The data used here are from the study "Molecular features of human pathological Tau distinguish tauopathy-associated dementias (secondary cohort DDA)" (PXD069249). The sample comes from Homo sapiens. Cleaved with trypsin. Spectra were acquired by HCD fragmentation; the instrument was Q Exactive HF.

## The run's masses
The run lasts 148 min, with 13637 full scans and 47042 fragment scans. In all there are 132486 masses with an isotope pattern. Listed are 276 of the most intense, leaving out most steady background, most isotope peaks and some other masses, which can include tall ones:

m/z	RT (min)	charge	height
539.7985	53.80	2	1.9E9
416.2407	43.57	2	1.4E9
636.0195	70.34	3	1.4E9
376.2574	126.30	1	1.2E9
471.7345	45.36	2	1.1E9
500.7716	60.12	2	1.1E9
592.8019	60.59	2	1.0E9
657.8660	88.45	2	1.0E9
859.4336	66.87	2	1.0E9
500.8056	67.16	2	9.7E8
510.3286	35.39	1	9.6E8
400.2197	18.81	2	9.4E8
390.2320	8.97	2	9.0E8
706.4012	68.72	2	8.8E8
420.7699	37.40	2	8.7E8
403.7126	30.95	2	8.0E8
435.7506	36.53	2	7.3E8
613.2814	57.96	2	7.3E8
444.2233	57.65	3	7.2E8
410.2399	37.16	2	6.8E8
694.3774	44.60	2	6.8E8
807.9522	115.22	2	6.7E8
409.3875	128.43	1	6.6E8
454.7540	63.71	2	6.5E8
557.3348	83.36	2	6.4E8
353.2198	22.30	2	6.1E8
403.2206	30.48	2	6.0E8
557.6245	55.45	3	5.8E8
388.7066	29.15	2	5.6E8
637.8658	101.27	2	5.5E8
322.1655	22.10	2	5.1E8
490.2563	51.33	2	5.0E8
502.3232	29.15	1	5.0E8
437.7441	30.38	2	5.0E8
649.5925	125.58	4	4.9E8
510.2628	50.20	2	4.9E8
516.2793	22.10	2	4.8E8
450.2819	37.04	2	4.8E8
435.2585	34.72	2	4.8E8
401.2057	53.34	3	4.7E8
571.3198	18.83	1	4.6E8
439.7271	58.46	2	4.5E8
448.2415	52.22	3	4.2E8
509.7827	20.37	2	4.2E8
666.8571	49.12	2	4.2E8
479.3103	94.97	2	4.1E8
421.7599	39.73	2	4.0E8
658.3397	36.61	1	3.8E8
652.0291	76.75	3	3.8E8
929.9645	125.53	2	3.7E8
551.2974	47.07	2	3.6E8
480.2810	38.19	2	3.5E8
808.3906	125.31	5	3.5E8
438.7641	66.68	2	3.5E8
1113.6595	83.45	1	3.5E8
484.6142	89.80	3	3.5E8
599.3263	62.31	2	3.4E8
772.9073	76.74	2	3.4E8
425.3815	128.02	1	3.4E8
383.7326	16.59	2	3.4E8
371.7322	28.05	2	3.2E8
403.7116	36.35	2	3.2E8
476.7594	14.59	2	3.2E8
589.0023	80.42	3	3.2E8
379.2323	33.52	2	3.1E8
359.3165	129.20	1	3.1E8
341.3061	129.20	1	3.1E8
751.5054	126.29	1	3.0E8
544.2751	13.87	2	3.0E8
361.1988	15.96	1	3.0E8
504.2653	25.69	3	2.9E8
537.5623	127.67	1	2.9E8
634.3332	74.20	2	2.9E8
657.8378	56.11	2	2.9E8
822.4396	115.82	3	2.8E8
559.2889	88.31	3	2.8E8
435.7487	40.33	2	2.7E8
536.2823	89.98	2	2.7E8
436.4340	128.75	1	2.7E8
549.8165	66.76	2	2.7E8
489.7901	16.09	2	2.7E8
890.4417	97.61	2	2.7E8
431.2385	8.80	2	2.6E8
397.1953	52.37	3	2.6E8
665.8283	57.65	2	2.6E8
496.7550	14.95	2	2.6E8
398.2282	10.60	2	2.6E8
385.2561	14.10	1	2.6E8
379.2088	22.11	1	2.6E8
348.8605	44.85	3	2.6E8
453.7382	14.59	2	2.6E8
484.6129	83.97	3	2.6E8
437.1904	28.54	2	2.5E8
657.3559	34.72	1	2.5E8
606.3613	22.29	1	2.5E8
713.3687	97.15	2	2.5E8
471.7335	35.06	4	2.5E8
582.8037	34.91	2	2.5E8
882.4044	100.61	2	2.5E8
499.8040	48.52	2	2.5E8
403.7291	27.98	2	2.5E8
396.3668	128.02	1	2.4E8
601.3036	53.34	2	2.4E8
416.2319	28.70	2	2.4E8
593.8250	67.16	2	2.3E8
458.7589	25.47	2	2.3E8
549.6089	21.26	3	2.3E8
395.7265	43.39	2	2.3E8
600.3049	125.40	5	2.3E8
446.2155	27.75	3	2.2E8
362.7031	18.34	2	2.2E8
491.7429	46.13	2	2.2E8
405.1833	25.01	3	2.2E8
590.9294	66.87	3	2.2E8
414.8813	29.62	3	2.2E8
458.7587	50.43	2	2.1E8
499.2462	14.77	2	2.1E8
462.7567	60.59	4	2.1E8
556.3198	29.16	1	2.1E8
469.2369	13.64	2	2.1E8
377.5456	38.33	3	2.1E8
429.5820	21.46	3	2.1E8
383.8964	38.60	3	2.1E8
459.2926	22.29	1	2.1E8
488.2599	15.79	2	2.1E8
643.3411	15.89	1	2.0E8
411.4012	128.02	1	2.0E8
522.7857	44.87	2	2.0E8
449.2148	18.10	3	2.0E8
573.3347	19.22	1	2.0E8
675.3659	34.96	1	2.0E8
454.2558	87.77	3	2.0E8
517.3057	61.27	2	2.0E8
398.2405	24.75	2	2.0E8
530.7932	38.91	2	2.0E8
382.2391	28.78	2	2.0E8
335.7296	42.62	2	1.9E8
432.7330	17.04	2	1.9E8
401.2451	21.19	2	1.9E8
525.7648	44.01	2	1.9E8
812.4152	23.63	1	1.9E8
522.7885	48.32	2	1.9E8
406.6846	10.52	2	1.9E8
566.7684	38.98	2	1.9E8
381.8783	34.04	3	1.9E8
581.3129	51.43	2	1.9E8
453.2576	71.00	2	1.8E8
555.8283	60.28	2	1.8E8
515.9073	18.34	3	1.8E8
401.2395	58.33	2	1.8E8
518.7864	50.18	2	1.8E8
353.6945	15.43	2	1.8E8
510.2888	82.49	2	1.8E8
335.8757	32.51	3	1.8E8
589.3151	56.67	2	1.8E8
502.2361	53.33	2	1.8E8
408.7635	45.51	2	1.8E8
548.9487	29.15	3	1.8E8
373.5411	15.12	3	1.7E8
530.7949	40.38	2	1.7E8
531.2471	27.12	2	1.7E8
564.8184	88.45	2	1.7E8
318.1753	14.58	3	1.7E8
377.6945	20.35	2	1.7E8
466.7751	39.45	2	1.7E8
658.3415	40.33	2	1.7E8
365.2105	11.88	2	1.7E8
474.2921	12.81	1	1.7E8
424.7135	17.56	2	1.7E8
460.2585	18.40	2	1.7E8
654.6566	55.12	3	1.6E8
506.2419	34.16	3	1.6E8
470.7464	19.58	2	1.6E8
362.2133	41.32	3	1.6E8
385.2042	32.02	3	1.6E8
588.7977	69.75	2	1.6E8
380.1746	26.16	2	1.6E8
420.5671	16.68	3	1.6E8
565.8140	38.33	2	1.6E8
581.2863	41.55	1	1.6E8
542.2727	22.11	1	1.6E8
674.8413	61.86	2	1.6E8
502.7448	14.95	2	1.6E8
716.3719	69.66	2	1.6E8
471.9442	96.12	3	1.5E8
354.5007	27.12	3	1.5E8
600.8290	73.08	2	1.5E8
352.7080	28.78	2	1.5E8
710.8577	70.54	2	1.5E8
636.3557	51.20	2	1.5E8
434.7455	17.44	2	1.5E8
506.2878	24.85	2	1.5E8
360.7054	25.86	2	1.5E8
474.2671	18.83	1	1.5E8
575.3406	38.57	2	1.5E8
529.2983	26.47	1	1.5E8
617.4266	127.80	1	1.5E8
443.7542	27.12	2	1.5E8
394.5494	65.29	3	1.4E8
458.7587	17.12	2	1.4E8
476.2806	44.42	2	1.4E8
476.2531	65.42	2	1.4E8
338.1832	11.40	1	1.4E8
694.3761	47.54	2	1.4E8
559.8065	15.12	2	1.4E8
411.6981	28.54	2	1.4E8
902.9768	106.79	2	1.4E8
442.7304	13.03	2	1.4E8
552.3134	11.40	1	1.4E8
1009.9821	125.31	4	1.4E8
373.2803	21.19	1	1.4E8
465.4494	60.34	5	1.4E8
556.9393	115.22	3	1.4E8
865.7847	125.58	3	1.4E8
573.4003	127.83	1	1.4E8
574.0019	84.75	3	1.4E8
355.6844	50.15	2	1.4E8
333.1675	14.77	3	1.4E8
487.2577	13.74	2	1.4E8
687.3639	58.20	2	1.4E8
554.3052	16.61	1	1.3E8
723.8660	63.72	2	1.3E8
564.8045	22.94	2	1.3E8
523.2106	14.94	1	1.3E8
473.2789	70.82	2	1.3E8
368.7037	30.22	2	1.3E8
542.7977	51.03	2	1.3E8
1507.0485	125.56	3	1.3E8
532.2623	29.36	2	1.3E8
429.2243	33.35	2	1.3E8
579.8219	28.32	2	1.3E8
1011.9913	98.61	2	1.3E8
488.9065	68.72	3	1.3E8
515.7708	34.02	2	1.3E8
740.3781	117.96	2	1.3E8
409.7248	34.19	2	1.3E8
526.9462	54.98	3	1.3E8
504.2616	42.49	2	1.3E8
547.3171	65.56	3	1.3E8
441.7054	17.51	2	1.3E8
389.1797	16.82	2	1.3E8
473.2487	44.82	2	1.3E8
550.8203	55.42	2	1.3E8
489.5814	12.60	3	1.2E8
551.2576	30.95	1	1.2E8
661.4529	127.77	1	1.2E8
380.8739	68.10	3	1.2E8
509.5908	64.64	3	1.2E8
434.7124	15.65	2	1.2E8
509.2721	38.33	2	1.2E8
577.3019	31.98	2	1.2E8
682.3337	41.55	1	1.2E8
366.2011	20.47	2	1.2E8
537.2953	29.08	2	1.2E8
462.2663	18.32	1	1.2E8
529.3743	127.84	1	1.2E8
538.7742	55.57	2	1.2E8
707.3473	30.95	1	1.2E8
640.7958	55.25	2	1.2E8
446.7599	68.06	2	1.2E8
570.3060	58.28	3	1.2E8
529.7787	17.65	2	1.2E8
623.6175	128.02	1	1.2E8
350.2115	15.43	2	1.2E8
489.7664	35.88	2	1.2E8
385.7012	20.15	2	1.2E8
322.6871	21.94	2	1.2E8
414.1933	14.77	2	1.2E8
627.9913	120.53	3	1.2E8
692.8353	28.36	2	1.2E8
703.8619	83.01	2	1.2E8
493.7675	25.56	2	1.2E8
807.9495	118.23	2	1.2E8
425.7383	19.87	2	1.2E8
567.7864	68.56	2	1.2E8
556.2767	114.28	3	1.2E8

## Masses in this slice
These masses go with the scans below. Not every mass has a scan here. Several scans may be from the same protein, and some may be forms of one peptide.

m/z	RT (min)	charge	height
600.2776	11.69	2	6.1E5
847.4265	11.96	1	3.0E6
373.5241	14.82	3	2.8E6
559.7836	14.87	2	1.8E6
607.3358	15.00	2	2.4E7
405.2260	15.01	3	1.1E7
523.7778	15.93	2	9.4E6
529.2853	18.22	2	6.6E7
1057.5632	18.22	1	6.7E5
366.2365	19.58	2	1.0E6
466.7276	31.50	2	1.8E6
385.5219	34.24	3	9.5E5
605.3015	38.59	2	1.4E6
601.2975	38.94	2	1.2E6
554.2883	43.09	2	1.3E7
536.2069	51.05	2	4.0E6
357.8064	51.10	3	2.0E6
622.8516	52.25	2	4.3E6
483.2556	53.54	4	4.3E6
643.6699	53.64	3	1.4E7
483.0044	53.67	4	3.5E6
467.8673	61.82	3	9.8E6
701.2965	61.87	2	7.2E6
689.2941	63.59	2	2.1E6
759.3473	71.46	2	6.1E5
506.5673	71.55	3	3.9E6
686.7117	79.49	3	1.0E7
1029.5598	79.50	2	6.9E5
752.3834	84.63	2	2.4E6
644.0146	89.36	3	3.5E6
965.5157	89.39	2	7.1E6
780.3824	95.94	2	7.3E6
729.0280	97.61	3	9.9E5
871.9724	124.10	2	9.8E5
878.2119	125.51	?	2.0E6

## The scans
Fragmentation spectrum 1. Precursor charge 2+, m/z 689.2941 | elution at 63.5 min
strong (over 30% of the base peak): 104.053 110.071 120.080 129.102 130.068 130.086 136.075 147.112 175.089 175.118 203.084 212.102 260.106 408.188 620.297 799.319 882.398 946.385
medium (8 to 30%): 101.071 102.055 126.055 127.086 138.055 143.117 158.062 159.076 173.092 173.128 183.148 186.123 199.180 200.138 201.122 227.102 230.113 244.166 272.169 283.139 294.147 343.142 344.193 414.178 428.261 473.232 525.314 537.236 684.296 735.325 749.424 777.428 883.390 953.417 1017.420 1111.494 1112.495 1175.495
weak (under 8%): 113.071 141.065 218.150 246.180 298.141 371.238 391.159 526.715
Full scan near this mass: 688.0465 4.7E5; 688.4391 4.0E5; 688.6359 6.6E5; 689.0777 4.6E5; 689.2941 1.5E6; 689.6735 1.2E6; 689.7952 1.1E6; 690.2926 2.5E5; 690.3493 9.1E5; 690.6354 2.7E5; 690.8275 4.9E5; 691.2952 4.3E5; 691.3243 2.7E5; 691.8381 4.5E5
Ranked matches:
- MAGTAFDFENM(+15.99)K, probability 0.99
Peak identities: {"a2": 175.09, "immonium M": 104.05, "b2": 203.08, "immonium F": 120.08, "y1-H2O": 129.10, "y1": 147.11, "internal-AGT-H2O": 212.10, "y7-CH4SO": 882.40, "y7": 946.39, "y6": 799.32, "y1-NH3": 130.09, "y3": 408.19, "b3": 260.11, "y5-CH4SO": 620.30, "y5": 684.30, "y6-CH4SO": 735.33, "y3-CH4SO": 344.19, "internal-AGT": 230.11, "y8": 1017.42, "y2": 294.15, "y4-CH4SO": 473.23, "y10-CH4SO": 1111.49, "y4": 537.24, "internal-TA": 173.09, "b4-H2O": 343.14, "y10": 1175.50, "b5-H2O": 414.18, "immonium E": 102.06, "internal-GT": 159.08, "y3-NH3": 391.16, "internal-GT-H2O": 141.07}

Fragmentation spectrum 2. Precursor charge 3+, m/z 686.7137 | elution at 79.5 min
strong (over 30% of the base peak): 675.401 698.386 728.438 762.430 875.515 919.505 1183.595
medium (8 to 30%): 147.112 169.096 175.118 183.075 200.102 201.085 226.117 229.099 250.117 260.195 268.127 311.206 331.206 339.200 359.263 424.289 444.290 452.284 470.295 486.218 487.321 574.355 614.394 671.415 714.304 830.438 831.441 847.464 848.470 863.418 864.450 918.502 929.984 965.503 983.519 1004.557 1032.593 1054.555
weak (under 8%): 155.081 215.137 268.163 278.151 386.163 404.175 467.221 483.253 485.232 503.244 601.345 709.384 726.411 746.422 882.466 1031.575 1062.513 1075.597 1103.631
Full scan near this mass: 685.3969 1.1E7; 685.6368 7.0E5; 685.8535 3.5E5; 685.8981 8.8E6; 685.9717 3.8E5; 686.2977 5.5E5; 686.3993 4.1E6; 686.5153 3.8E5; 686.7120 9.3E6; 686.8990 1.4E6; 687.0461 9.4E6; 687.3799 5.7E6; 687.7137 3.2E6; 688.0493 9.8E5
Ranked matches:
- KVLEPMPSTAEISTSGAVLK, probability 0.99
Peak identities: {"y8": 762.43, "b6": 698.39, "b11": 1183.60, "y7": 675.40, "y9": 875.52, "y6": 574.36, "y10": 1004.56, "b10": 1054.56, "b4": 470.30, "y2": 260.20, "y5": 487.32, "internal-PSTAE": 486.22, "y19²⁺": 965.50, "y3": 359.26, "y1": 147.11, "b4-H2O": 452.28, "internal-PM": 229.10, "b9": 983.52, "internal-AE-H2O": 183.08, "internal-AE": 201.09, "y11": 1075.60, "b8": 882.47, "b9-H2O²⁺": 483.25}
Further peaks fit a co-eluting peptide: LGPALATGNVVVMK/2 at m/z 685.40, with b3 268.16, y2 278.15, b4 339.20, y7 746.42, y8 847.46, y9 918.50

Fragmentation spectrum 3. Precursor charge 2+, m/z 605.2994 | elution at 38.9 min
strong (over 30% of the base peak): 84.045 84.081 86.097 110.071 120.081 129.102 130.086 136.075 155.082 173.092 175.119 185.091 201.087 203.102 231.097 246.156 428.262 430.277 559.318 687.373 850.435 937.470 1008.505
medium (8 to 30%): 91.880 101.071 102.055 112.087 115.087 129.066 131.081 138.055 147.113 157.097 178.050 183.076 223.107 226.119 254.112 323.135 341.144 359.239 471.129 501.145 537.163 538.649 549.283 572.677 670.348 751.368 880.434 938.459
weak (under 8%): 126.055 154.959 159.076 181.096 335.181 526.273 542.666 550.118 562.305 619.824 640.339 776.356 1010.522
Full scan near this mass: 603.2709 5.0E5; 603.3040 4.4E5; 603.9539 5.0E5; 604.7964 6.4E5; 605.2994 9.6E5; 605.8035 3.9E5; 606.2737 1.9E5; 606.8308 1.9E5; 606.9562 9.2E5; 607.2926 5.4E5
Ranked matches: unidentified
A peptide near this m/z would explain some peaks: EAASYQEALAR/2 at m/z 604.80, with y1 175.12, b2 201.09, y2 246.16, y3 359.24, y4 430.28, y5 559.32, y6 687.37, y8 937.47, y9 1008.51

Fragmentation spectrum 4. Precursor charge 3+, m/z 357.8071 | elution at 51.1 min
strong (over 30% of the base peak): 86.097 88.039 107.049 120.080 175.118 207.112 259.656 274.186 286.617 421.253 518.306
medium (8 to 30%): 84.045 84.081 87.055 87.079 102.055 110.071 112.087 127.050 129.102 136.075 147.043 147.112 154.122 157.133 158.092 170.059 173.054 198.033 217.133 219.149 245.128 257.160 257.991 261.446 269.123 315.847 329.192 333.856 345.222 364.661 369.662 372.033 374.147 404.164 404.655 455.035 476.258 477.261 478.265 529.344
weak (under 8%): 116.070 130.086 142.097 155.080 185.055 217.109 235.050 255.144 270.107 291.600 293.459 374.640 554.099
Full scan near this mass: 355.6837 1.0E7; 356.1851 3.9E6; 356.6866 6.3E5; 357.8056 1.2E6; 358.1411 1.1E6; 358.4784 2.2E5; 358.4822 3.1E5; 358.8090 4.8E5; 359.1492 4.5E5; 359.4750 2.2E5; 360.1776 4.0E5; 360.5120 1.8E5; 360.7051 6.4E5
Ranked matches:
- DDNGVPFVR and an iron(III) ion in place of three protons (+52.911 Da), position not fixed by the fragments, probability 0.90
Peak identities: {"y1": 175.12, "y2": 274.19, "immonium D": 88.04, "immonium F": 120.08, "y3": 421.25, "y4²⁺": 259.66, "y4": 518.31, "y1-NH3": 158.09, "immonium R-NH3": 112.09, "y2-NH3": 257.16, "b4": 455.04, "immonium N": 87.06, "b5": 554.10}

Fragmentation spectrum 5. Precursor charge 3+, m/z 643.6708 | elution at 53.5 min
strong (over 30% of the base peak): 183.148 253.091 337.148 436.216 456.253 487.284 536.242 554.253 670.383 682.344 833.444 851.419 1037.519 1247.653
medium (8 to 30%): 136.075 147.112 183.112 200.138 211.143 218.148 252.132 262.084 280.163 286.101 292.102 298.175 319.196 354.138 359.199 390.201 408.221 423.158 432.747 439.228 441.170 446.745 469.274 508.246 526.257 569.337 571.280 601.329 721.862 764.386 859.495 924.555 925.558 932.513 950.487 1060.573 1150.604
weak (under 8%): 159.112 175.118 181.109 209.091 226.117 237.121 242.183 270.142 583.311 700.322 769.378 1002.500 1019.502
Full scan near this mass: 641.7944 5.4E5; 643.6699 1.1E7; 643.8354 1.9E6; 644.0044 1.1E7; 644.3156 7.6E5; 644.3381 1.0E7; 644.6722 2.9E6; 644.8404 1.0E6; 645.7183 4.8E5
Ranked matches:
- HDTSLKPISVSYNPATAK, probability 0.99
Peak identities: {"y10": 1037.52, "internal-PI-CO": 183.15, "b2": 253.09, "y5": 487.28, "y8": 851.42, "b5": 554.25, "y12": 1247.65, "b5-H2O": 536.24, "b6": 682.34, "y9": 950.49, "internal-PI": 211.14, "b7²⁺": 390.20, "y7": 764.39, "a5": 526.26, "y6": 601.33, "b4": 441.17, "y3": 319.20, "b13²⁺": 721.86, "b4-H2O": 423.16, "y2-H2O": 200.14, "b3": 354.14, "immonium Y": 136.08, "y2": 218.15, "b8²⁺": 446.75, "y11": 1150.60, "y1": 147.11, "y5-H2O": 469.27, "internal-PAT-H2O": 252.13, "b10-H2O": 1060.57, "internal-PIS": 298.18, "internal-PIS-H2O": 280.16, "internal-PAT": 270.14, "b11²⁺": 583.31, "y10-H2O": 1019.50, "internal-LK": 242.18}
Further peaks fit a co-eluting peptide: EPQVYTLPPSR/2 at m/z 643.84, with y1 175.12, y3 359.20, y4 456.25, y5 569.34, y6 670.38, y7 833.44, y8 932.51

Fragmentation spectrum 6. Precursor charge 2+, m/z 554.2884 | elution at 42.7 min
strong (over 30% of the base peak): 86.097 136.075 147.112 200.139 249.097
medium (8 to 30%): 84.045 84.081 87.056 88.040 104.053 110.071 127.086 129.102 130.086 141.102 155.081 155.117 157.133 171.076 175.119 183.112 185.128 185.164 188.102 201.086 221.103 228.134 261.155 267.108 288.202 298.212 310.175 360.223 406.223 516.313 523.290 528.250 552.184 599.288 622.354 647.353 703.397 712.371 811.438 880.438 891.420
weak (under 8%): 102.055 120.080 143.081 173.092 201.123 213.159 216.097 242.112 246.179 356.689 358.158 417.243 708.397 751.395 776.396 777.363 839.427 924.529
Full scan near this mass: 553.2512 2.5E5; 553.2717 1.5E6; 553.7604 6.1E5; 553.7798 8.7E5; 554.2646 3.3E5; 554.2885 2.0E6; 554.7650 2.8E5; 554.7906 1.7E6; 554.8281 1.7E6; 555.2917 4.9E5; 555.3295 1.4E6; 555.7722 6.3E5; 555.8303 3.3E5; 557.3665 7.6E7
Ranked matches:
- NIEEVYVGGK, probability 0.99
Peak identities: {"immonium L/I": 86.10, "a2": 200.14, "immonium Y": 136.08, "y1": 147.11, "y1-H2O": 129.10, "immonium K-NH3": 84.08, "y3": 261.16, "y1-NH3": 130.09, "y8": 880.44, "b2": 228.13, "y5": 523.29, "y4": 360.22, "immonium E-H2O": 84.05, "y6": 622.35, "a1": 87.06, "immonium E": 102.06, "y7": 751.40, "internal-EEV": 358.16}

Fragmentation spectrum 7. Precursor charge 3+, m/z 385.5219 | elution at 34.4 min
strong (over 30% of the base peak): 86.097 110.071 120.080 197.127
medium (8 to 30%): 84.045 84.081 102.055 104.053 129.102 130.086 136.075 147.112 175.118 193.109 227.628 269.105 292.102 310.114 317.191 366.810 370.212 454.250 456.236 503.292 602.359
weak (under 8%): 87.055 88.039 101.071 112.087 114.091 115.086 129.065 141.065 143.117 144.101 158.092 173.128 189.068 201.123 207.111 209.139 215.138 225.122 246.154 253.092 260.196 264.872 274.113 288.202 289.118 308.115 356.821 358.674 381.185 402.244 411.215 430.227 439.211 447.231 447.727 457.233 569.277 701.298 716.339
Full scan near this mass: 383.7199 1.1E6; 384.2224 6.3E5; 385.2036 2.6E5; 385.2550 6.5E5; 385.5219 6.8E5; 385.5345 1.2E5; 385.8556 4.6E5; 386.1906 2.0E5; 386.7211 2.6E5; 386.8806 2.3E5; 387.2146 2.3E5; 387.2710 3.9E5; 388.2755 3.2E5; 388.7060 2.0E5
Ranked matches:
- HMGLFDHAAR, probability 0.99
Peak identities: {"immonium L/I": 86.10, "immonium H": 110.07, "immonium F": 120.08, "y1": 175.12, "y3": 317.19, "y4": 454.25, "immonium M": 104.05, "y4²⁺": 227.63, "b2": 269.11, "y2": 246.15, "b4": 439.21, "immonium R-NH3": 112.09, "y5": 569.28, "y1-NH3": 158.09, "internal-DH": 253.09, "y6": 716.34, "immonium D": 88.04, "y6²⁺": 358.67, "internal-MG": 189.07, "b6": 701.30, "a4": 411.22, "b3-H2O": 308.12}

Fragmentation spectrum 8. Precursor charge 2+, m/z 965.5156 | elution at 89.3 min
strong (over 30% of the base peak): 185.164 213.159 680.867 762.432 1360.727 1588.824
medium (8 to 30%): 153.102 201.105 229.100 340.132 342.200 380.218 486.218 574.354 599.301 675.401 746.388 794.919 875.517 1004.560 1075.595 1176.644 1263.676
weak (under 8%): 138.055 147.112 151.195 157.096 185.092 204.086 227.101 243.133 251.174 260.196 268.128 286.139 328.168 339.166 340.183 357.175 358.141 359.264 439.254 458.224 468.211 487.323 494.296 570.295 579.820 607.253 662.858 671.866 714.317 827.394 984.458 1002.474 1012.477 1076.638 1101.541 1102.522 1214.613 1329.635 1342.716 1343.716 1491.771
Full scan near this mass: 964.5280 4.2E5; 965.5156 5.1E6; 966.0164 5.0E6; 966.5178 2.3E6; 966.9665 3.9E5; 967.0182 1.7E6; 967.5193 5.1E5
Relative to scan 2, this peptide measures about 128.10 Da lighter. The peaks in common include scan 2's y3, y5, y6, y7, y8, y9, y10 and y11. Shifted by that mass: scan 2's b4 to 342.20 (b3 here), b6 to 570.30 (b5 here).
Ranked matches:
- VLEPMPSTAEISTSGAVLK, probability 0.99
Peak identities: {"y14": 1360.73, "y14²⁺": 680.87, "b2": 213.16, "y8": 762.43, "a2": 185.16, "y16": 1588.82, "internal-PM-CO": 201.11, "y9": 875.52, "y10": 1004.56, "y11": 1075.60, "internal-PM": 229.10, "y12": 1176.64, "internal-PSTAE": 486.22, "y13": 1263.68, "internal-PSTAEI": 599.30, "b3": 342.20, "y7": 675.40, "y16²⁺": 794.92, "internal-EPM-H2O": 340.13, "y6": 574.35, "y15²⁺": 746.39, "y2": 260.20, "y15": 1491.77, "b4": 439.25, "internal-PST-H2O": 268.13, "y5": 487.32, "b5": 570.30, "y1": 147.11, "internal-EP": 227.10, "internal-PS": 185.09, "y3": 359.26, "y14-H2O isotope": 1343.72, "y12-H2O²⁺": 579.82, "y14-H2O": 1342.72, "internal-LE": 243.13, "y14-H2O²⁺": 671.87, "internal-PSTA": 357.18, "internal-PS-CO": 157.10, "internal-PST": 286.14, "internal-EPM": 358.14, "internal-LEP": 340.18}

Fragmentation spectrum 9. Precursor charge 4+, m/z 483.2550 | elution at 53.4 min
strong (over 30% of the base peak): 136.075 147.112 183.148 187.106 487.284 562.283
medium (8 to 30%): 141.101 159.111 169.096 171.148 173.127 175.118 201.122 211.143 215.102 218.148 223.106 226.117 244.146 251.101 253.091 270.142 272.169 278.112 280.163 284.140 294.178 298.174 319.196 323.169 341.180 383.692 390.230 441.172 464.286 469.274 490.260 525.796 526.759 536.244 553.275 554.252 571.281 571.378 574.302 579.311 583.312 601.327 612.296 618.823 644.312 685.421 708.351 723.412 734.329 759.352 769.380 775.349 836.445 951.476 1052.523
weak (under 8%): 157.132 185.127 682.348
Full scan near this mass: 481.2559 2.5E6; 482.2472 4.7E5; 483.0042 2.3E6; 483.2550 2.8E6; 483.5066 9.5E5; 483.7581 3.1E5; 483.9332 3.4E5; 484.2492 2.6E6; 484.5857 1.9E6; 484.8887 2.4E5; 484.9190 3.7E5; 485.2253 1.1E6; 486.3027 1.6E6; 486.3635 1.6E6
Ranked matches:
- HDTSLKPISVSYNPATAK isolated at M+1, probability 0.65
- HDTSLKPISVSYN(+0.98)PATAK, probability 0.10
The extra dalton could be deamidation or an isotope peak.
Peak identities for the leading candidate: {"immonium Y": 136.08, "y4-NH3²⁺": 187.11, "y5": 487.28, "internal-PI-CO": 183.15, "y1": 147.11, "b2": 253.09, "y6": 601.33, "b5": 554.25, "y3": 319.20, "y2-NH3": 201.12, "y5²⁺": 244.15, "b5-H2O": 536.24, "internal-PA": 169.10, "internal-PAT": 270.14, "b9²⁺": 490.26, "internal-PIS-H2O": 280.16, "y4": 390.23, "internal-SY-CO": 223.11, "internal-PI": 211.14, "internal-PIS": 298.17, "internal-SY": 251.10, "internal-PATA": 341.18, "y2": 218.15, "y5-H2O": 469.27, "internal-PA-CO": 141.10, "internal-YN": 278.11, "b11²⁺": 583.31, "b4": 441.17, "b11-H2O²⁺": 574.30, "b6": 682.35}

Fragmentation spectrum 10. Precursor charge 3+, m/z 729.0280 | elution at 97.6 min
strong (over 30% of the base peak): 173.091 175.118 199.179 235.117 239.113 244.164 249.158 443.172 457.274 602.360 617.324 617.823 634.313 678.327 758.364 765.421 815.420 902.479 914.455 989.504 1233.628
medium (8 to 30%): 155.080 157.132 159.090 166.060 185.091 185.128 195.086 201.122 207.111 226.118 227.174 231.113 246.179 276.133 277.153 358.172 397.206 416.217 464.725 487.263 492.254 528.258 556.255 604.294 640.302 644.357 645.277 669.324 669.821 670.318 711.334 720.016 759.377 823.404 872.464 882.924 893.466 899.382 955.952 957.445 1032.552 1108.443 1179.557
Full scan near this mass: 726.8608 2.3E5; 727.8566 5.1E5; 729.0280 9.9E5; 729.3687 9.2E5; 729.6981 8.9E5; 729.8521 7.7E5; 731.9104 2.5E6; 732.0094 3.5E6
Ranked matches:
- THGM(+15.99)LPGLEPFSHYTLNVR, probability 0.90
Peak identities: {"y10": 1233.63, "y14²⁺": 815.42, "y1": 175.12, "y6": 765.42, "b2": 239.11, "y10²⁺ isotope": 617.82, "y5": 602.36, "y10²⁺": 617.32, "y7": 902.48, "y8": 989.50, "b4": 443.17, "b8": 823.40, "b5": 556.26, "internal-PGLE": 397.21, "b5-CH4SO": 492.25, "a5": 528.26}

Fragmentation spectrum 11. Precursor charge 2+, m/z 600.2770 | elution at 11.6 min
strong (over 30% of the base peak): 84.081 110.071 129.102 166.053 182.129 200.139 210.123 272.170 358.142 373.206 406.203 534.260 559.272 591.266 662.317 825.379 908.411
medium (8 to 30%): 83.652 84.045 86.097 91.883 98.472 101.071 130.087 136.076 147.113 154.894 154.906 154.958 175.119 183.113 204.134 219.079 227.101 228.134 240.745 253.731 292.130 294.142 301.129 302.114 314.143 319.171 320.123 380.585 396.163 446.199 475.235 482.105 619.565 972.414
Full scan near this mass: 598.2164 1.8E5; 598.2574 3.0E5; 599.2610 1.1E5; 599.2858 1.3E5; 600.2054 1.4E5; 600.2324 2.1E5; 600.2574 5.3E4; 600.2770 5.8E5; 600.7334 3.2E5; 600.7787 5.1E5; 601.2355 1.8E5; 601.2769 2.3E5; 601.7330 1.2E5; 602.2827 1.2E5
Ranked matches:
- QVM(+15.99)YQQSSGR, probability 0.99
Peak identities: {"b3-NH3": 358.14, "a2": 200.14, "y4": 406.20, "y7": 825.38, "y8-CH4SO": 908.41, "y5": 534.26, "parent-H2O²⁺": 591.27, "y6": 662.32, "b2-H2O": 210.12, "a1": 101.07, "immonium Q-NH3": 84.05, "immonium Y": 136.08, "y8": 972.41, "b2": 228.13, "y3": 319.17, "y1": 175.12, "internal-YQ": 292.13}

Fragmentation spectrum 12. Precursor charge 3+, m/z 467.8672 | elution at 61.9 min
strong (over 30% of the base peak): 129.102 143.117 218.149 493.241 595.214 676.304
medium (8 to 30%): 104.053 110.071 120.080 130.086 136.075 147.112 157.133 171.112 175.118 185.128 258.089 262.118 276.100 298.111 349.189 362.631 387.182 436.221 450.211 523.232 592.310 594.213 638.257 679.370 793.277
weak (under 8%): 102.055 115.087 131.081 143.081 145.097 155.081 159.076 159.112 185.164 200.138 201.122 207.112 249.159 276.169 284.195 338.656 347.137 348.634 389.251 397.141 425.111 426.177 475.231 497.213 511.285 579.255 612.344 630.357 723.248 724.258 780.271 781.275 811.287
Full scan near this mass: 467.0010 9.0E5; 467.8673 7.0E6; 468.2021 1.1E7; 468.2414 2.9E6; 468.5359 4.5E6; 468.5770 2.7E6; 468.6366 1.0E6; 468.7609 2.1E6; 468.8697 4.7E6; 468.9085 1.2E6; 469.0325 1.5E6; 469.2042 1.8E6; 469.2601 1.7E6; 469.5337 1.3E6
Ranked matches:
- GILAADESVGSMAK with an iron(III) ion in place of three protons (+52.911 Da); the site is not settled, probability 0.90
Peak identities: {"a2": 143.12, "y5": 493.24, "y1-H2O": 129.10, "y2": 218.15, "y1": 147.11, "immonium M": 104.05, "internal-GSM-H2O": 258.09, "b2": 171.11, "y1-NH3": 130.09, "y3": 349.19, "internal-LA": 185.13, "internal-GSM": 276.10, "internal-LA-CO": 157.13, "y4": 436.22, "y6": 592.31, "immonium E": 102.06, "y2-H2O": 200.14, "internal-GSMA": 347.14, "y5-H2O": 475.23, "b3": 284.20, "y2-NH3": 201.12, "internal-AA": 143.08, "internal-AA-CO": 115.09, "b7": 723.25}

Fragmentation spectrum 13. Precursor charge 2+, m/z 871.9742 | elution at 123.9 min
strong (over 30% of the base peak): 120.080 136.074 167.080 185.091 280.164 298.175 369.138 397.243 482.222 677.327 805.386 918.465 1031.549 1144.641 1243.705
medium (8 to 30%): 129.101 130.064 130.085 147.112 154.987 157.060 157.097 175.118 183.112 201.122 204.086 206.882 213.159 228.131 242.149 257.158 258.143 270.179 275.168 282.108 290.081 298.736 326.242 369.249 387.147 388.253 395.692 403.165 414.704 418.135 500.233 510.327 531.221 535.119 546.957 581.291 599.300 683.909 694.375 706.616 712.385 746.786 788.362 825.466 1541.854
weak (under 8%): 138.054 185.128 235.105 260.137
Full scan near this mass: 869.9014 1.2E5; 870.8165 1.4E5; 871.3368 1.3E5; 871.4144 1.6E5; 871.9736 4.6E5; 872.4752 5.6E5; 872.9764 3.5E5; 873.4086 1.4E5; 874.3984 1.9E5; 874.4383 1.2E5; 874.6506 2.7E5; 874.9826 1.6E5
Ranked matches:
- SDPSIVLLLQC(+71.04)DIQK, probability 0.98
Peak identities: {"y7": 918.47, "y9": 1144.64, "y10": 1243.71, "y8": 1031.55, "y6": 805.39, "internal-PSI": 298.18, "internal-PS": 185.09, "b5-H2O": 482.22, "internal-PSIV": 397.24, "internal-PSI-H2O": 280.16, "y5": 677.33, "internal-PS-H2O": 167.08, "b4-H2O": 369.14, "y1-H2O": 129.10, "b6": 599.30, "y2-NH3": 258.14, "internal-PSIVL": 510.33, "b7": 712.39, "y1": 147.11, "internal-SI": 201.12, "b5": 500.23, "internal-IVL": 326.24, "internal-IV": 213.16, "y3": 388.25, "b4": 387.15, "b8": 825.47, "internal-LQC(+71.04)D": 531.22, "y6-NH3": 788.36, "internal-QC(+71.04)D": 418.14, "b7-H2O": 694.38, "b6-H2O": 581.29, "internal-C(+71.04)DI": 403.17, "y2-H2O": 257.16, "internal-LQ": 242.15, "y1-NH3": 130.09, "internal-C(+71.04)D": 290.08, "b3-H2O": 282.11, "y2": 275.17, "internal-PS-CO": 157.10, "internal-SI-H2O": 183.11}

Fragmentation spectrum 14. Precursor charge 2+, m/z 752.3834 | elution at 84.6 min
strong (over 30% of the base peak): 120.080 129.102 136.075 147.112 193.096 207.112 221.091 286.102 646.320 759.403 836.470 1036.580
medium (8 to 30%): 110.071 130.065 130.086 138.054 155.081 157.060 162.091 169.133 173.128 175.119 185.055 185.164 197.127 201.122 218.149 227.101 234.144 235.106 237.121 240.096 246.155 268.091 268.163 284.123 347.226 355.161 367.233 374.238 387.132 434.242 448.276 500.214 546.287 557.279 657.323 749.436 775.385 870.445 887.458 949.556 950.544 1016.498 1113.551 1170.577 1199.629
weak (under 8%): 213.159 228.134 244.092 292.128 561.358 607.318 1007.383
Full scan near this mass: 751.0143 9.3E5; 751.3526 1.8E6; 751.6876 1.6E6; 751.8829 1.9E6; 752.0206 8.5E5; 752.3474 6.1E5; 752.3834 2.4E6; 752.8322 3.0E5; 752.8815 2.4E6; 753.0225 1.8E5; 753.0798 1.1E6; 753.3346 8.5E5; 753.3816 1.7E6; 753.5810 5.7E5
Ranked matches:
- GYLGPEQLPDC(+71.04)LK, probability 0.99
Peak identities: {"y5": 646.32, "immonium Y": 136.08, "a2": 193.10, "y1-H2O": 129.10, "b2": 221.09, "y1": 147.11, "y6": 759.40, "y10": 1170.58, "y9": 1113.55, "y1-NH3": 130.09, "internal-PEQ": 355.16, "y3": 434.24, "internal-LGP": 268.16, "y7-NH3": 870.45, "internal-GPE": 284.12, "y7": 887.46, "internal-PDC(+71.04)": 387.13, "internal-LPDC(+71.04)": 500.21, "y8": 1016.50, "y9²⁺": 557.28}
Further peaks fit a co-eluting peptide: DSTYSLSSTLTLSK/2 at m/z 751.88, with y2 234.14, y3 347.23, y4 448.28, y5 561.36, y7 749.44, y8 836.47, y9 949.56, y10 1036.58

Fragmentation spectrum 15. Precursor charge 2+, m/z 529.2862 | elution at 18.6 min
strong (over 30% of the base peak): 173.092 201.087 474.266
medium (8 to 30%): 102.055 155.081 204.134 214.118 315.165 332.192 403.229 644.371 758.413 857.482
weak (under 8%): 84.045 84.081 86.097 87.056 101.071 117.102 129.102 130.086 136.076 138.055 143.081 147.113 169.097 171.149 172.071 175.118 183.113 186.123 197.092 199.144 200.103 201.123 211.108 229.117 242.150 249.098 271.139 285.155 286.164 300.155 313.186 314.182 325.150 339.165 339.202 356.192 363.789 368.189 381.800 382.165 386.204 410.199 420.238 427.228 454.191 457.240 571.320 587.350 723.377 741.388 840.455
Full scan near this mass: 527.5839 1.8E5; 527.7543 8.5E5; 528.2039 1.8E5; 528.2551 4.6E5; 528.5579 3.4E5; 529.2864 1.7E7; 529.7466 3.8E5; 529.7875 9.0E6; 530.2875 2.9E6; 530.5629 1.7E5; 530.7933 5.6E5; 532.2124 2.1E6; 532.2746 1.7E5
Ranked matches:
- AEVNGLAAQGK, probability 0.99
Peak identities: {"b2": 201.09, "a2": 173.09, "y5": 474.27, "y8": 758.41, "y4": 403.23, "y7": 644.37, "immonium E": 102.06, "y2": 204.13, "y3": 332.19, "y3-NH3": 315.17, "internal-VN": 214.12, "y9": 857.48, "immonium L/I": 86.10, "internal-EV-CO": 201.12, "internal-VNG": 271.14, "internal-NGL": 285.16, "y1-H2O": 129.10, "y3-H2O": 314.18, "y6": 587.35, "b3": 300.16, "y8-NH3": 741.39, "y2-H2O": 186.12, "immonium E-H2O": 84.05, "immonium K-NH3": 84.08, "immonium Q": 101.07, "internal-NGLA": 356.19, "y1": 147.11, "internal-NG": 172.07, "internal-GLA": 242.15, "y9-NH3": 840.46, "internal-EV": 229.12, "internal-GLAA": 313.19, "y1-NH3": 130.09, "b5-NH3": 454.19, "internal-AQ": 200.10, "immonium N": 87.06, "y4-NH3": 386.20, "internal-EV-H2O": 211.11, "internal-AA": 143.08, "y5-NH3": 457.24}

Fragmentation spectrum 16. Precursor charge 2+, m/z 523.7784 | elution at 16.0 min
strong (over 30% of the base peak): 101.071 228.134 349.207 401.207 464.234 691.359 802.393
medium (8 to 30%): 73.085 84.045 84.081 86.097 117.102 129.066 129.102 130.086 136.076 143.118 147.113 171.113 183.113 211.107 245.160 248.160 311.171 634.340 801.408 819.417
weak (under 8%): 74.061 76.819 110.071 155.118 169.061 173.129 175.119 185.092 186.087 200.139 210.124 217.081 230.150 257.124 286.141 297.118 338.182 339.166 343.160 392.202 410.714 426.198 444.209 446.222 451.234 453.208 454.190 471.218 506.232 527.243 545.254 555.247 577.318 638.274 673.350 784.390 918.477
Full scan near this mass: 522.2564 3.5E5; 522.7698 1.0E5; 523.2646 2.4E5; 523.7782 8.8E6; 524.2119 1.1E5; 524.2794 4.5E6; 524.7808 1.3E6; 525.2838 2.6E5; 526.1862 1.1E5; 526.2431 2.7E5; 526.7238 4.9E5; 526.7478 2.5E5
Ranked matches:
- GAVQGGLDTTK, probability 0.99
Peak identities: {"y7": 691.36, "b3": 228.13, "a2": 101.07, "y8-NH3": 802.39, "y8-H2O²⁺": 401.21, "y3": 349.21, "y4": 464.23, "immonium L/I": 86.10, "y2": 248.16, "b2": 129.07, "y1": 147.11, "immonium Q-NH3": 84.05, "y1-H2O": 129.10, "y8": 819.42, "y6": 634.34, "internal-AV-CO": 143.12, "immonium K-NH3": 84.08, "y8-H2O": 801.41, "y1-NH3": 130.09, "internal-AV": 171.11, "y7-H2O": 673.35, "b6-NH3": 453.21, "internal-GGLD": 343.16, "a3": 200.14, "y2-H2O": 230.15, "y4-H2O": 446.22, "internal-DT": 217.08, "internal-QG": 186.09, "y5": 577.32, "b4-NH3": 339.17, "immonium T": 74.06, "b4-H2O": 338.18, "b3-H2O": 210.12, "internal-GLD": 286.14, "y9-NH3²⁺": 451.23}

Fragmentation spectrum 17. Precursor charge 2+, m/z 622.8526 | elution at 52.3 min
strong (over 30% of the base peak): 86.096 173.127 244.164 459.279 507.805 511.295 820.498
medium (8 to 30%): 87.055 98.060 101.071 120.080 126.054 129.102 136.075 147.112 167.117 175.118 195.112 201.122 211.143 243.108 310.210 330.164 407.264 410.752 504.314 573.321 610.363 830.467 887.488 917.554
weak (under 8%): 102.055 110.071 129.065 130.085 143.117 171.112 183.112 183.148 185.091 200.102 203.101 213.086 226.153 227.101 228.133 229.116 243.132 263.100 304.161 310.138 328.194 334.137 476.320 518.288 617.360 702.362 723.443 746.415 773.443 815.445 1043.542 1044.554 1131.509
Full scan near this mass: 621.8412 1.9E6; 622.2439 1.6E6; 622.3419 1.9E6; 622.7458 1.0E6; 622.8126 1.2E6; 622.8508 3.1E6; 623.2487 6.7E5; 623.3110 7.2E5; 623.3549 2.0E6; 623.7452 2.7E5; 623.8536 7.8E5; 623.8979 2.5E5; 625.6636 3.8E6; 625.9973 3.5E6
Ranked matches:
- ETPPPLVPPAAR, probability 0.99
Peak identities: {"y9²⁺": 459.28, "y5": 511.30, "y8": 820.50, "y10²⁺": 507.81, "immonium L/I": 86.10, "y9": 917.55, "internal-PL": 211.14, "y8²⁺": 410.75, "y1": 175.12, "internal-PP": 195.11, "y6": 610.36, "internal-PP-CO": 167.12, "internal-PPLV": 407.26, "internal-PLV": 310.21, "internal-PPPLV": 504.31, "y7": 723.44, "internal-PL-CO": 183.15, "b2-H2O": 213.09, "a1": 102.06, "b3-H2O": 310.14, "a2": 203.10}

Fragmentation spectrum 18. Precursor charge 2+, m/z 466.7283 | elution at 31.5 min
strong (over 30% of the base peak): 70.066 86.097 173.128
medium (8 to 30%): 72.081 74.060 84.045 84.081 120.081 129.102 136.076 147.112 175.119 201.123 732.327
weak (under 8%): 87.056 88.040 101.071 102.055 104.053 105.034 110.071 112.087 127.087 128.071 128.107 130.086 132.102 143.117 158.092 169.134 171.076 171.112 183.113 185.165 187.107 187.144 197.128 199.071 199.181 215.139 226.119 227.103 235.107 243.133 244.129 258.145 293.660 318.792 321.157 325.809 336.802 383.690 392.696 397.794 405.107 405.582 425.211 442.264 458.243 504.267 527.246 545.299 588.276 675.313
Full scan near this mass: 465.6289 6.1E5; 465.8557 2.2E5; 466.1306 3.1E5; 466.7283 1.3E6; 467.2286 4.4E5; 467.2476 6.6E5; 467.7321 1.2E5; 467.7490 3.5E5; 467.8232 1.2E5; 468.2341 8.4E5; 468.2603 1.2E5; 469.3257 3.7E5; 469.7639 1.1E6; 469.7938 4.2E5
Ranked matches:
- SLGSYSYR, probability 0.98
Peak identities: {"a2": 173.13, "immonium L/I": 86.10, "b2": 201.12, "y6": 732.33, "immonium Y": 136.08, "y1": 175.12, "immonium R-NH3": 112.09, "b3": 258.15, "y3": 425.21, "y1-NH3": 158.09, "internal-LG": 171.11, "y4": 588.28, "internal-LG-CO": 143.12, "y2-NH3": 321.16, "y5": 675.31, "b2-H2O": 183.11}

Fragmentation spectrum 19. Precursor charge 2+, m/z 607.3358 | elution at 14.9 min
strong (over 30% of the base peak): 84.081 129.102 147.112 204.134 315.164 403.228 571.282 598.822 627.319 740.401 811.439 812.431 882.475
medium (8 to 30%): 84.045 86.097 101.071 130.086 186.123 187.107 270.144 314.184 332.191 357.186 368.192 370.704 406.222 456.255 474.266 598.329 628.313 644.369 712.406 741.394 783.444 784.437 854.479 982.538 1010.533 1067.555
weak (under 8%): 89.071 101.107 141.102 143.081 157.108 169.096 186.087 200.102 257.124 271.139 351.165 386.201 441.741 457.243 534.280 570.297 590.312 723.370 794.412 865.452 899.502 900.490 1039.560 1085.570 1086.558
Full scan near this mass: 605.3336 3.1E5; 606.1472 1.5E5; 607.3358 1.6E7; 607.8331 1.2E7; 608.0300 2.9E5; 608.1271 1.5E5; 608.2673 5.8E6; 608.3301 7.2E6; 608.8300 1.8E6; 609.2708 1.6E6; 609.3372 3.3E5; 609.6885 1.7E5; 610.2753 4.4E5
Compared with scan 15, this peptide measures about 156.10 Da heavier. Recurring here: that scan's y1, y2, y3, y4, y5 and y7. Shifted by that mass: that scan's b2 to 357.19 (b3 here), b3 to 456.26 (b4 here).
Ranked matches:
- RAEVNGLAAQGK, probability 0.99
Peak identities: {"y2": 204.13, "y3-NH3": 315.16, "y1-H2O": 129.10, "b9": 882.48, "b8": 811.44, "immonium K-NH3": 84.08, "parent-NH3²⁺": 598.82, "b7": 740.40, "y1": 147.11, "b6": 627.32, "y4": 403.23, "immonium Q": 101.07, "a9": 854.48, "y3": 332.19, "b10": 1010.53, "immonium L/I": 86.10, "y3-H2O": 314.18, "y2-H2O": 186.12, "y1-NH3": 130.09, "a8": 783.44, "y5": 474.27, "immonium E-H2O": 84.05, "b8²⁺": 406.22, "a10": 982.54, "b7²⁺": 370.70, "b3": 357.19, "a7": 712.41, "y7": 644.37, "b11": 1067.56, "b4": 456.26, "y2-NH3": 187.11, "parent-H2O²⁺": 598.33, "internal-AQ": 200.10, "b5": 570.30, "internal-AA": 143.08, "y4-NH3": 386.20, "y5-NH3": 457.24, "b8-NH3": 794.41, "b9-NH3": 865.45, "internal-QG": 186.09, "b7-NH3": 723.37, "internal-VNG": 271.14, "b11²⁺": 534.28, "a11": 1039.56, "b9²⁺": 441.74, "internal-AQG": 257.12, "immonium K": 101.11}

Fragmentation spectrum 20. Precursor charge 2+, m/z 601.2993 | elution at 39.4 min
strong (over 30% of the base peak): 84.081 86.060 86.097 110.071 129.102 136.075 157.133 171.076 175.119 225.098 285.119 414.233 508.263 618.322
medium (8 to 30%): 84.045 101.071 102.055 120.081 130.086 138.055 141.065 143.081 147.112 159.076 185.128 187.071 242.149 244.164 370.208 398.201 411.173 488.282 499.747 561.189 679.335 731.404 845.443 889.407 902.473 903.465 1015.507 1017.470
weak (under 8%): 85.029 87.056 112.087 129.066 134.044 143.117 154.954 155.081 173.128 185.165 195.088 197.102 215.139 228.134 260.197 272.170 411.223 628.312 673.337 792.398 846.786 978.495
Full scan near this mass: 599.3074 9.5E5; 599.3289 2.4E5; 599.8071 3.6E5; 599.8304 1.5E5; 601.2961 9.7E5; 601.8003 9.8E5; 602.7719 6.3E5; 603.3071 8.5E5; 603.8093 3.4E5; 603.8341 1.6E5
Ranked matches:
- ALGATDC(+71.04)LNPR, probability 0.90
Peak identities: {"immonium L/I": 86.10, "b5": 414.23, "y1": 175.12, "a2": 157.13, "b3": 242.15, "y9": 1017.47, "b2": 185.13, "y7": 889.41, "immonium R-NH3": 112.09, "y2": 272.17, "y5": 673.34, "immonium N": 87.06}

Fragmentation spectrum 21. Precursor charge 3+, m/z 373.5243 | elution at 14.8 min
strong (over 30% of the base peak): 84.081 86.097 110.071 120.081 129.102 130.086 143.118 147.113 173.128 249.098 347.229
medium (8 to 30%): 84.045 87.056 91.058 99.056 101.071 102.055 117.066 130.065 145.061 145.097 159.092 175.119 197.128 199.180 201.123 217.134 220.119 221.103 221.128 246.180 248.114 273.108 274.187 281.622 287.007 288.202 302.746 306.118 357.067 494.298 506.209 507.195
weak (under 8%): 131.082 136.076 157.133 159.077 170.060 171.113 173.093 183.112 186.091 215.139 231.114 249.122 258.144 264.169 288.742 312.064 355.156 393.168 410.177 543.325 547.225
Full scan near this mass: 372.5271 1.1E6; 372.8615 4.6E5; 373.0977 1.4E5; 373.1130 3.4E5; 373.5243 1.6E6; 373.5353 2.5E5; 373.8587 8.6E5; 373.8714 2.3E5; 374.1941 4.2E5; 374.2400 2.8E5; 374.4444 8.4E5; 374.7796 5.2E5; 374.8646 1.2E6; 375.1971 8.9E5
Ranked matches:
- QHGSNTFTVK, probability 0.99
Peak identities: {"immonium F": 120.08, "immonium K-NH3": 84.08, "y1": 147.11, "y1-H2O": 129.10, "y1-NH3": 130.09, "immonium H": 110.07, "b2-NH3": 249.10, "y3": 347.23, "immonium Q-NH3": 84.05, "y2": 246.18, "b2-H2O": 248.11, "y4": 494.30, "a1": 101.07, "b5-NH3": 507.20, "immonium N": 87.06, "b3-NH3": 306.12, "b5-H2O": 506.21, "b4": 410.18}

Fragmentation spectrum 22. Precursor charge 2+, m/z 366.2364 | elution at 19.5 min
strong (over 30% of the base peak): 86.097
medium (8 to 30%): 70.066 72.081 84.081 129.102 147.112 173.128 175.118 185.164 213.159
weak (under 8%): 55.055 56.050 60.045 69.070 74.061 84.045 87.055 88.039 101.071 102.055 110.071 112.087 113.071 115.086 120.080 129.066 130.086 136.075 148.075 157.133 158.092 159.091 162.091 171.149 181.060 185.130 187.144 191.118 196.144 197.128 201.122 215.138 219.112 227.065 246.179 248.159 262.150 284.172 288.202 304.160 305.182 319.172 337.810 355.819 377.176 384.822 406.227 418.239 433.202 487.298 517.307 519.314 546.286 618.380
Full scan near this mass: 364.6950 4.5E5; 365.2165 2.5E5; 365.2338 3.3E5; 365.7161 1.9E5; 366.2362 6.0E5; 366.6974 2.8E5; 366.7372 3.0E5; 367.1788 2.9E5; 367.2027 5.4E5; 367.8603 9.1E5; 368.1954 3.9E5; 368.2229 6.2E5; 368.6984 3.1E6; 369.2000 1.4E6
Ranked matches:
- IVLTGTK, probability 0.99
Peak identities: {"immonium L/I": 86.10, "a2": 185.16, "immonium V": 72.08, "y1": 147.11, "y1-H2O": 129.10, "immonium K-NH3": 84.08, "b2": 213.16, "y1-NH3": 130.09, "y5": 519.31, "internal-LT-H2O": 197.13, "y4": 406.23, "internal-LT": 215.14, "y3": 305.18, "immonium T": 74.06, "y2": 248.16, "y6": 618.38, "internal-LT-CO": 187.14}

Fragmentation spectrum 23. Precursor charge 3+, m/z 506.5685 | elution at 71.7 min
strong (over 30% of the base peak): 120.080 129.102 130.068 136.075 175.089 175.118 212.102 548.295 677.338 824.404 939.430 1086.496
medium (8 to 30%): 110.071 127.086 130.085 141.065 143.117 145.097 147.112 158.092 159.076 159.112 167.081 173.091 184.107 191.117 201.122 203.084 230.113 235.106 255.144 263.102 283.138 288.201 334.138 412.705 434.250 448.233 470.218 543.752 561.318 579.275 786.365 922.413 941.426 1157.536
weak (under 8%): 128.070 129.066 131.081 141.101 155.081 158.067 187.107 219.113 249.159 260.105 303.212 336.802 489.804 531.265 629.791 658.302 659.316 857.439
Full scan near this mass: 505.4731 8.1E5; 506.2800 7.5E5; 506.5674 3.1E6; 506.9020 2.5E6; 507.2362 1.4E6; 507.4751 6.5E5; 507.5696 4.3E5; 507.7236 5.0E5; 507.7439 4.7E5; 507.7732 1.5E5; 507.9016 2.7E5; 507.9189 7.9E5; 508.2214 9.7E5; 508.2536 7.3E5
Compared with scan 1, the neutral mass is about 140.11 Da heavier. Recurring here: scan 1's b2 and b3. Moved by the same mass: scan 1's y2 to 434.25 (y3 here), y3 to 548.30 (y4 here), y4 to 677.34 (y5 here), y5 to 824.40 (y6 here), y6 to 939.43 (y7 here).
Ranked matches:
- MAGTAFDFENMKR, probability 0.99
Peak identities: {"immonium F": 120.08, "a2": 175.09, "y7": 939.43, "y6": 824.40, "y1": 175.12, "internal-AGT-H2O": 212.10, "y8": 1086.50, "y4": 548.30, "y5": 677.34, "b2": 203.08, "internal-AGT": 230.11, "internal-AF-CO": 191.12, "y8²⁺": 543.75, "internal-GT-H2O": 141.07, "y6²⁺": 412.71, "internal-FD": 263.10, "internal-FD-CO": 235.11, "y7²⁺": 470.22, "internal-GT": 159.08, "y3": 434.25, "internal-TA-CO": 145.10, "y9": 1157.54, "y9²⁺": 579.28, "y1-NH3": 158.09, "internal-AFD": 334.14, "internal-TA": 173.09, "y2": 303.21, "b3": 260.11, "y4-NH3": 531.27, "internal-AG": 129.07, "y11²⁺": 658.30, "internal-AF": 219.11, "y10²⁺": 629.79, "internal-TA-H2O": 155.08, "internal-GT-CO": 131.08}

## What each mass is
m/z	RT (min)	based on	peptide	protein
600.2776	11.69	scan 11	QVM(+15.99)YQQSSGR	EPDR1
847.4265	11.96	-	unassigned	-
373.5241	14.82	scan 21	QHGSNTFTVK	BIN1
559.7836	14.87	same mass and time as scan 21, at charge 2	QHGSNTFTVK	BIN1
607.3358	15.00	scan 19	RAEVNGLAAQGK	ALDOC
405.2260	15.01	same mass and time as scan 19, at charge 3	RAEVNGLAAQGK	ALDOC
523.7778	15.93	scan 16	GAVQGGLDTTK	PLIN4
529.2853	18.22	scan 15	AEVNGLAAQGK	ALDOC
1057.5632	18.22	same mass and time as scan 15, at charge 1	AEVNGLAAQGK	ALDOC
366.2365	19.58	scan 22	IVLTGTK	PLIN4
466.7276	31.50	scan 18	SLGSYSYR	PTGDS
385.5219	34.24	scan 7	HMGLFDHAAR	IDH3A
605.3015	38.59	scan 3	unassigned	-
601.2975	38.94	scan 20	ALGATDC(+71.04)LNPR	ADH4
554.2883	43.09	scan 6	NIEEVYVGGK	GDA
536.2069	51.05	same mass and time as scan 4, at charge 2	DDNGVPFVR with an iron(III) ion in place of three protons (+52.911 Da); the site is not settled	ALDOC
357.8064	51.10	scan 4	DDNGVPFVR plus an iron(III) ion in place of three protons (+52.911 Da), site not determined	ALDOC
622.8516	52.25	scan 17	ETPPPLVPPAAR	WDR77
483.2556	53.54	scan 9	HDTSLKPISVSYNPATAK isolated at M+1 (uncertain)	CA1, if the peptide is right
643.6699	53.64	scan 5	HDTSLKPISVSYNPATAK	CA1
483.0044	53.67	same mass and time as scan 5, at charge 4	HDTSLKPISVSYNPATAK	CA1
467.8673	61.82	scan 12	GILAADESVGSMAK, carrying an iron(III) ion in place of three protons (+52.911 Da) at an undetermined site	ALDOC
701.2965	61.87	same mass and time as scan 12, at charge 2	GILAADESVGSMAK with an iron(III) ion in place of three protons (+52.911 Da); the site is not settled	ALDOC
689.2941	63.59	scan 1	MAGTAFDFENM(+15.99)K	GDI1
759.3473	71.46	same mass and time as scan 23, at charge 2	MAGTAFDFENMKR	GDI1
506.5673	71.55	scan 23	MAGTAFDFENMKR	GDI1
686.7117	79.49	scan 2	KVLEPMPSTAEISTSGAVLK	CNTN1
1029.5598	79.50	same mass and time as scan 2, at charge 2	KVLEPMPSTAEISTSGAVLK	CNTN1
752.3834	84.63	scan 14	GYLGPEQLPDC(+71.04)LK	MDH2
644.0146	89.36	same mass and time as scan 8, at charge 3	VLEPMPSTAEISTSGAVLK	CNTN1
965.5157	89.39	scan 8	VLEPMPSTAEISTSGAVLK	CNTN1
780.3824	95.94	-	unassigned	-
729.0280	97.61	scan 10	THGM(+15.99)LPGLEPFSHYTLNVR	NRCAM
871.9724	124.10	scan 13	SDPSIVLLLQC(+71.04)DIQK	VSNL1
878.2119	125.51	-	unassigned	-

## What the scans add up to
- Scans 1 and 23: 2 peptides of Rab GDP dissociation inhibitor alpha (GDI1, P31150). These scans cover residues 424-436 of its 447 residues.
- Scans 2 and 8: 2 peptides of Contactin-1 (CNTN1, Q12860). These scans cover residues 277-296 of its 1018 residues.
- Scans 4, 12, 15 and 19: 4 peptides of Fructose-bisphosphate aldolase C (ALDOC, P09972). These scans cover residues 29-42, 88-96 and 331-342 of its 364 residues.
- Scans 16 and 22: 2 peptides of Perilipin-4 (PLIN4, Q96Q06). These scans cover residues 460-466 and 482-492 of its 1371 residues.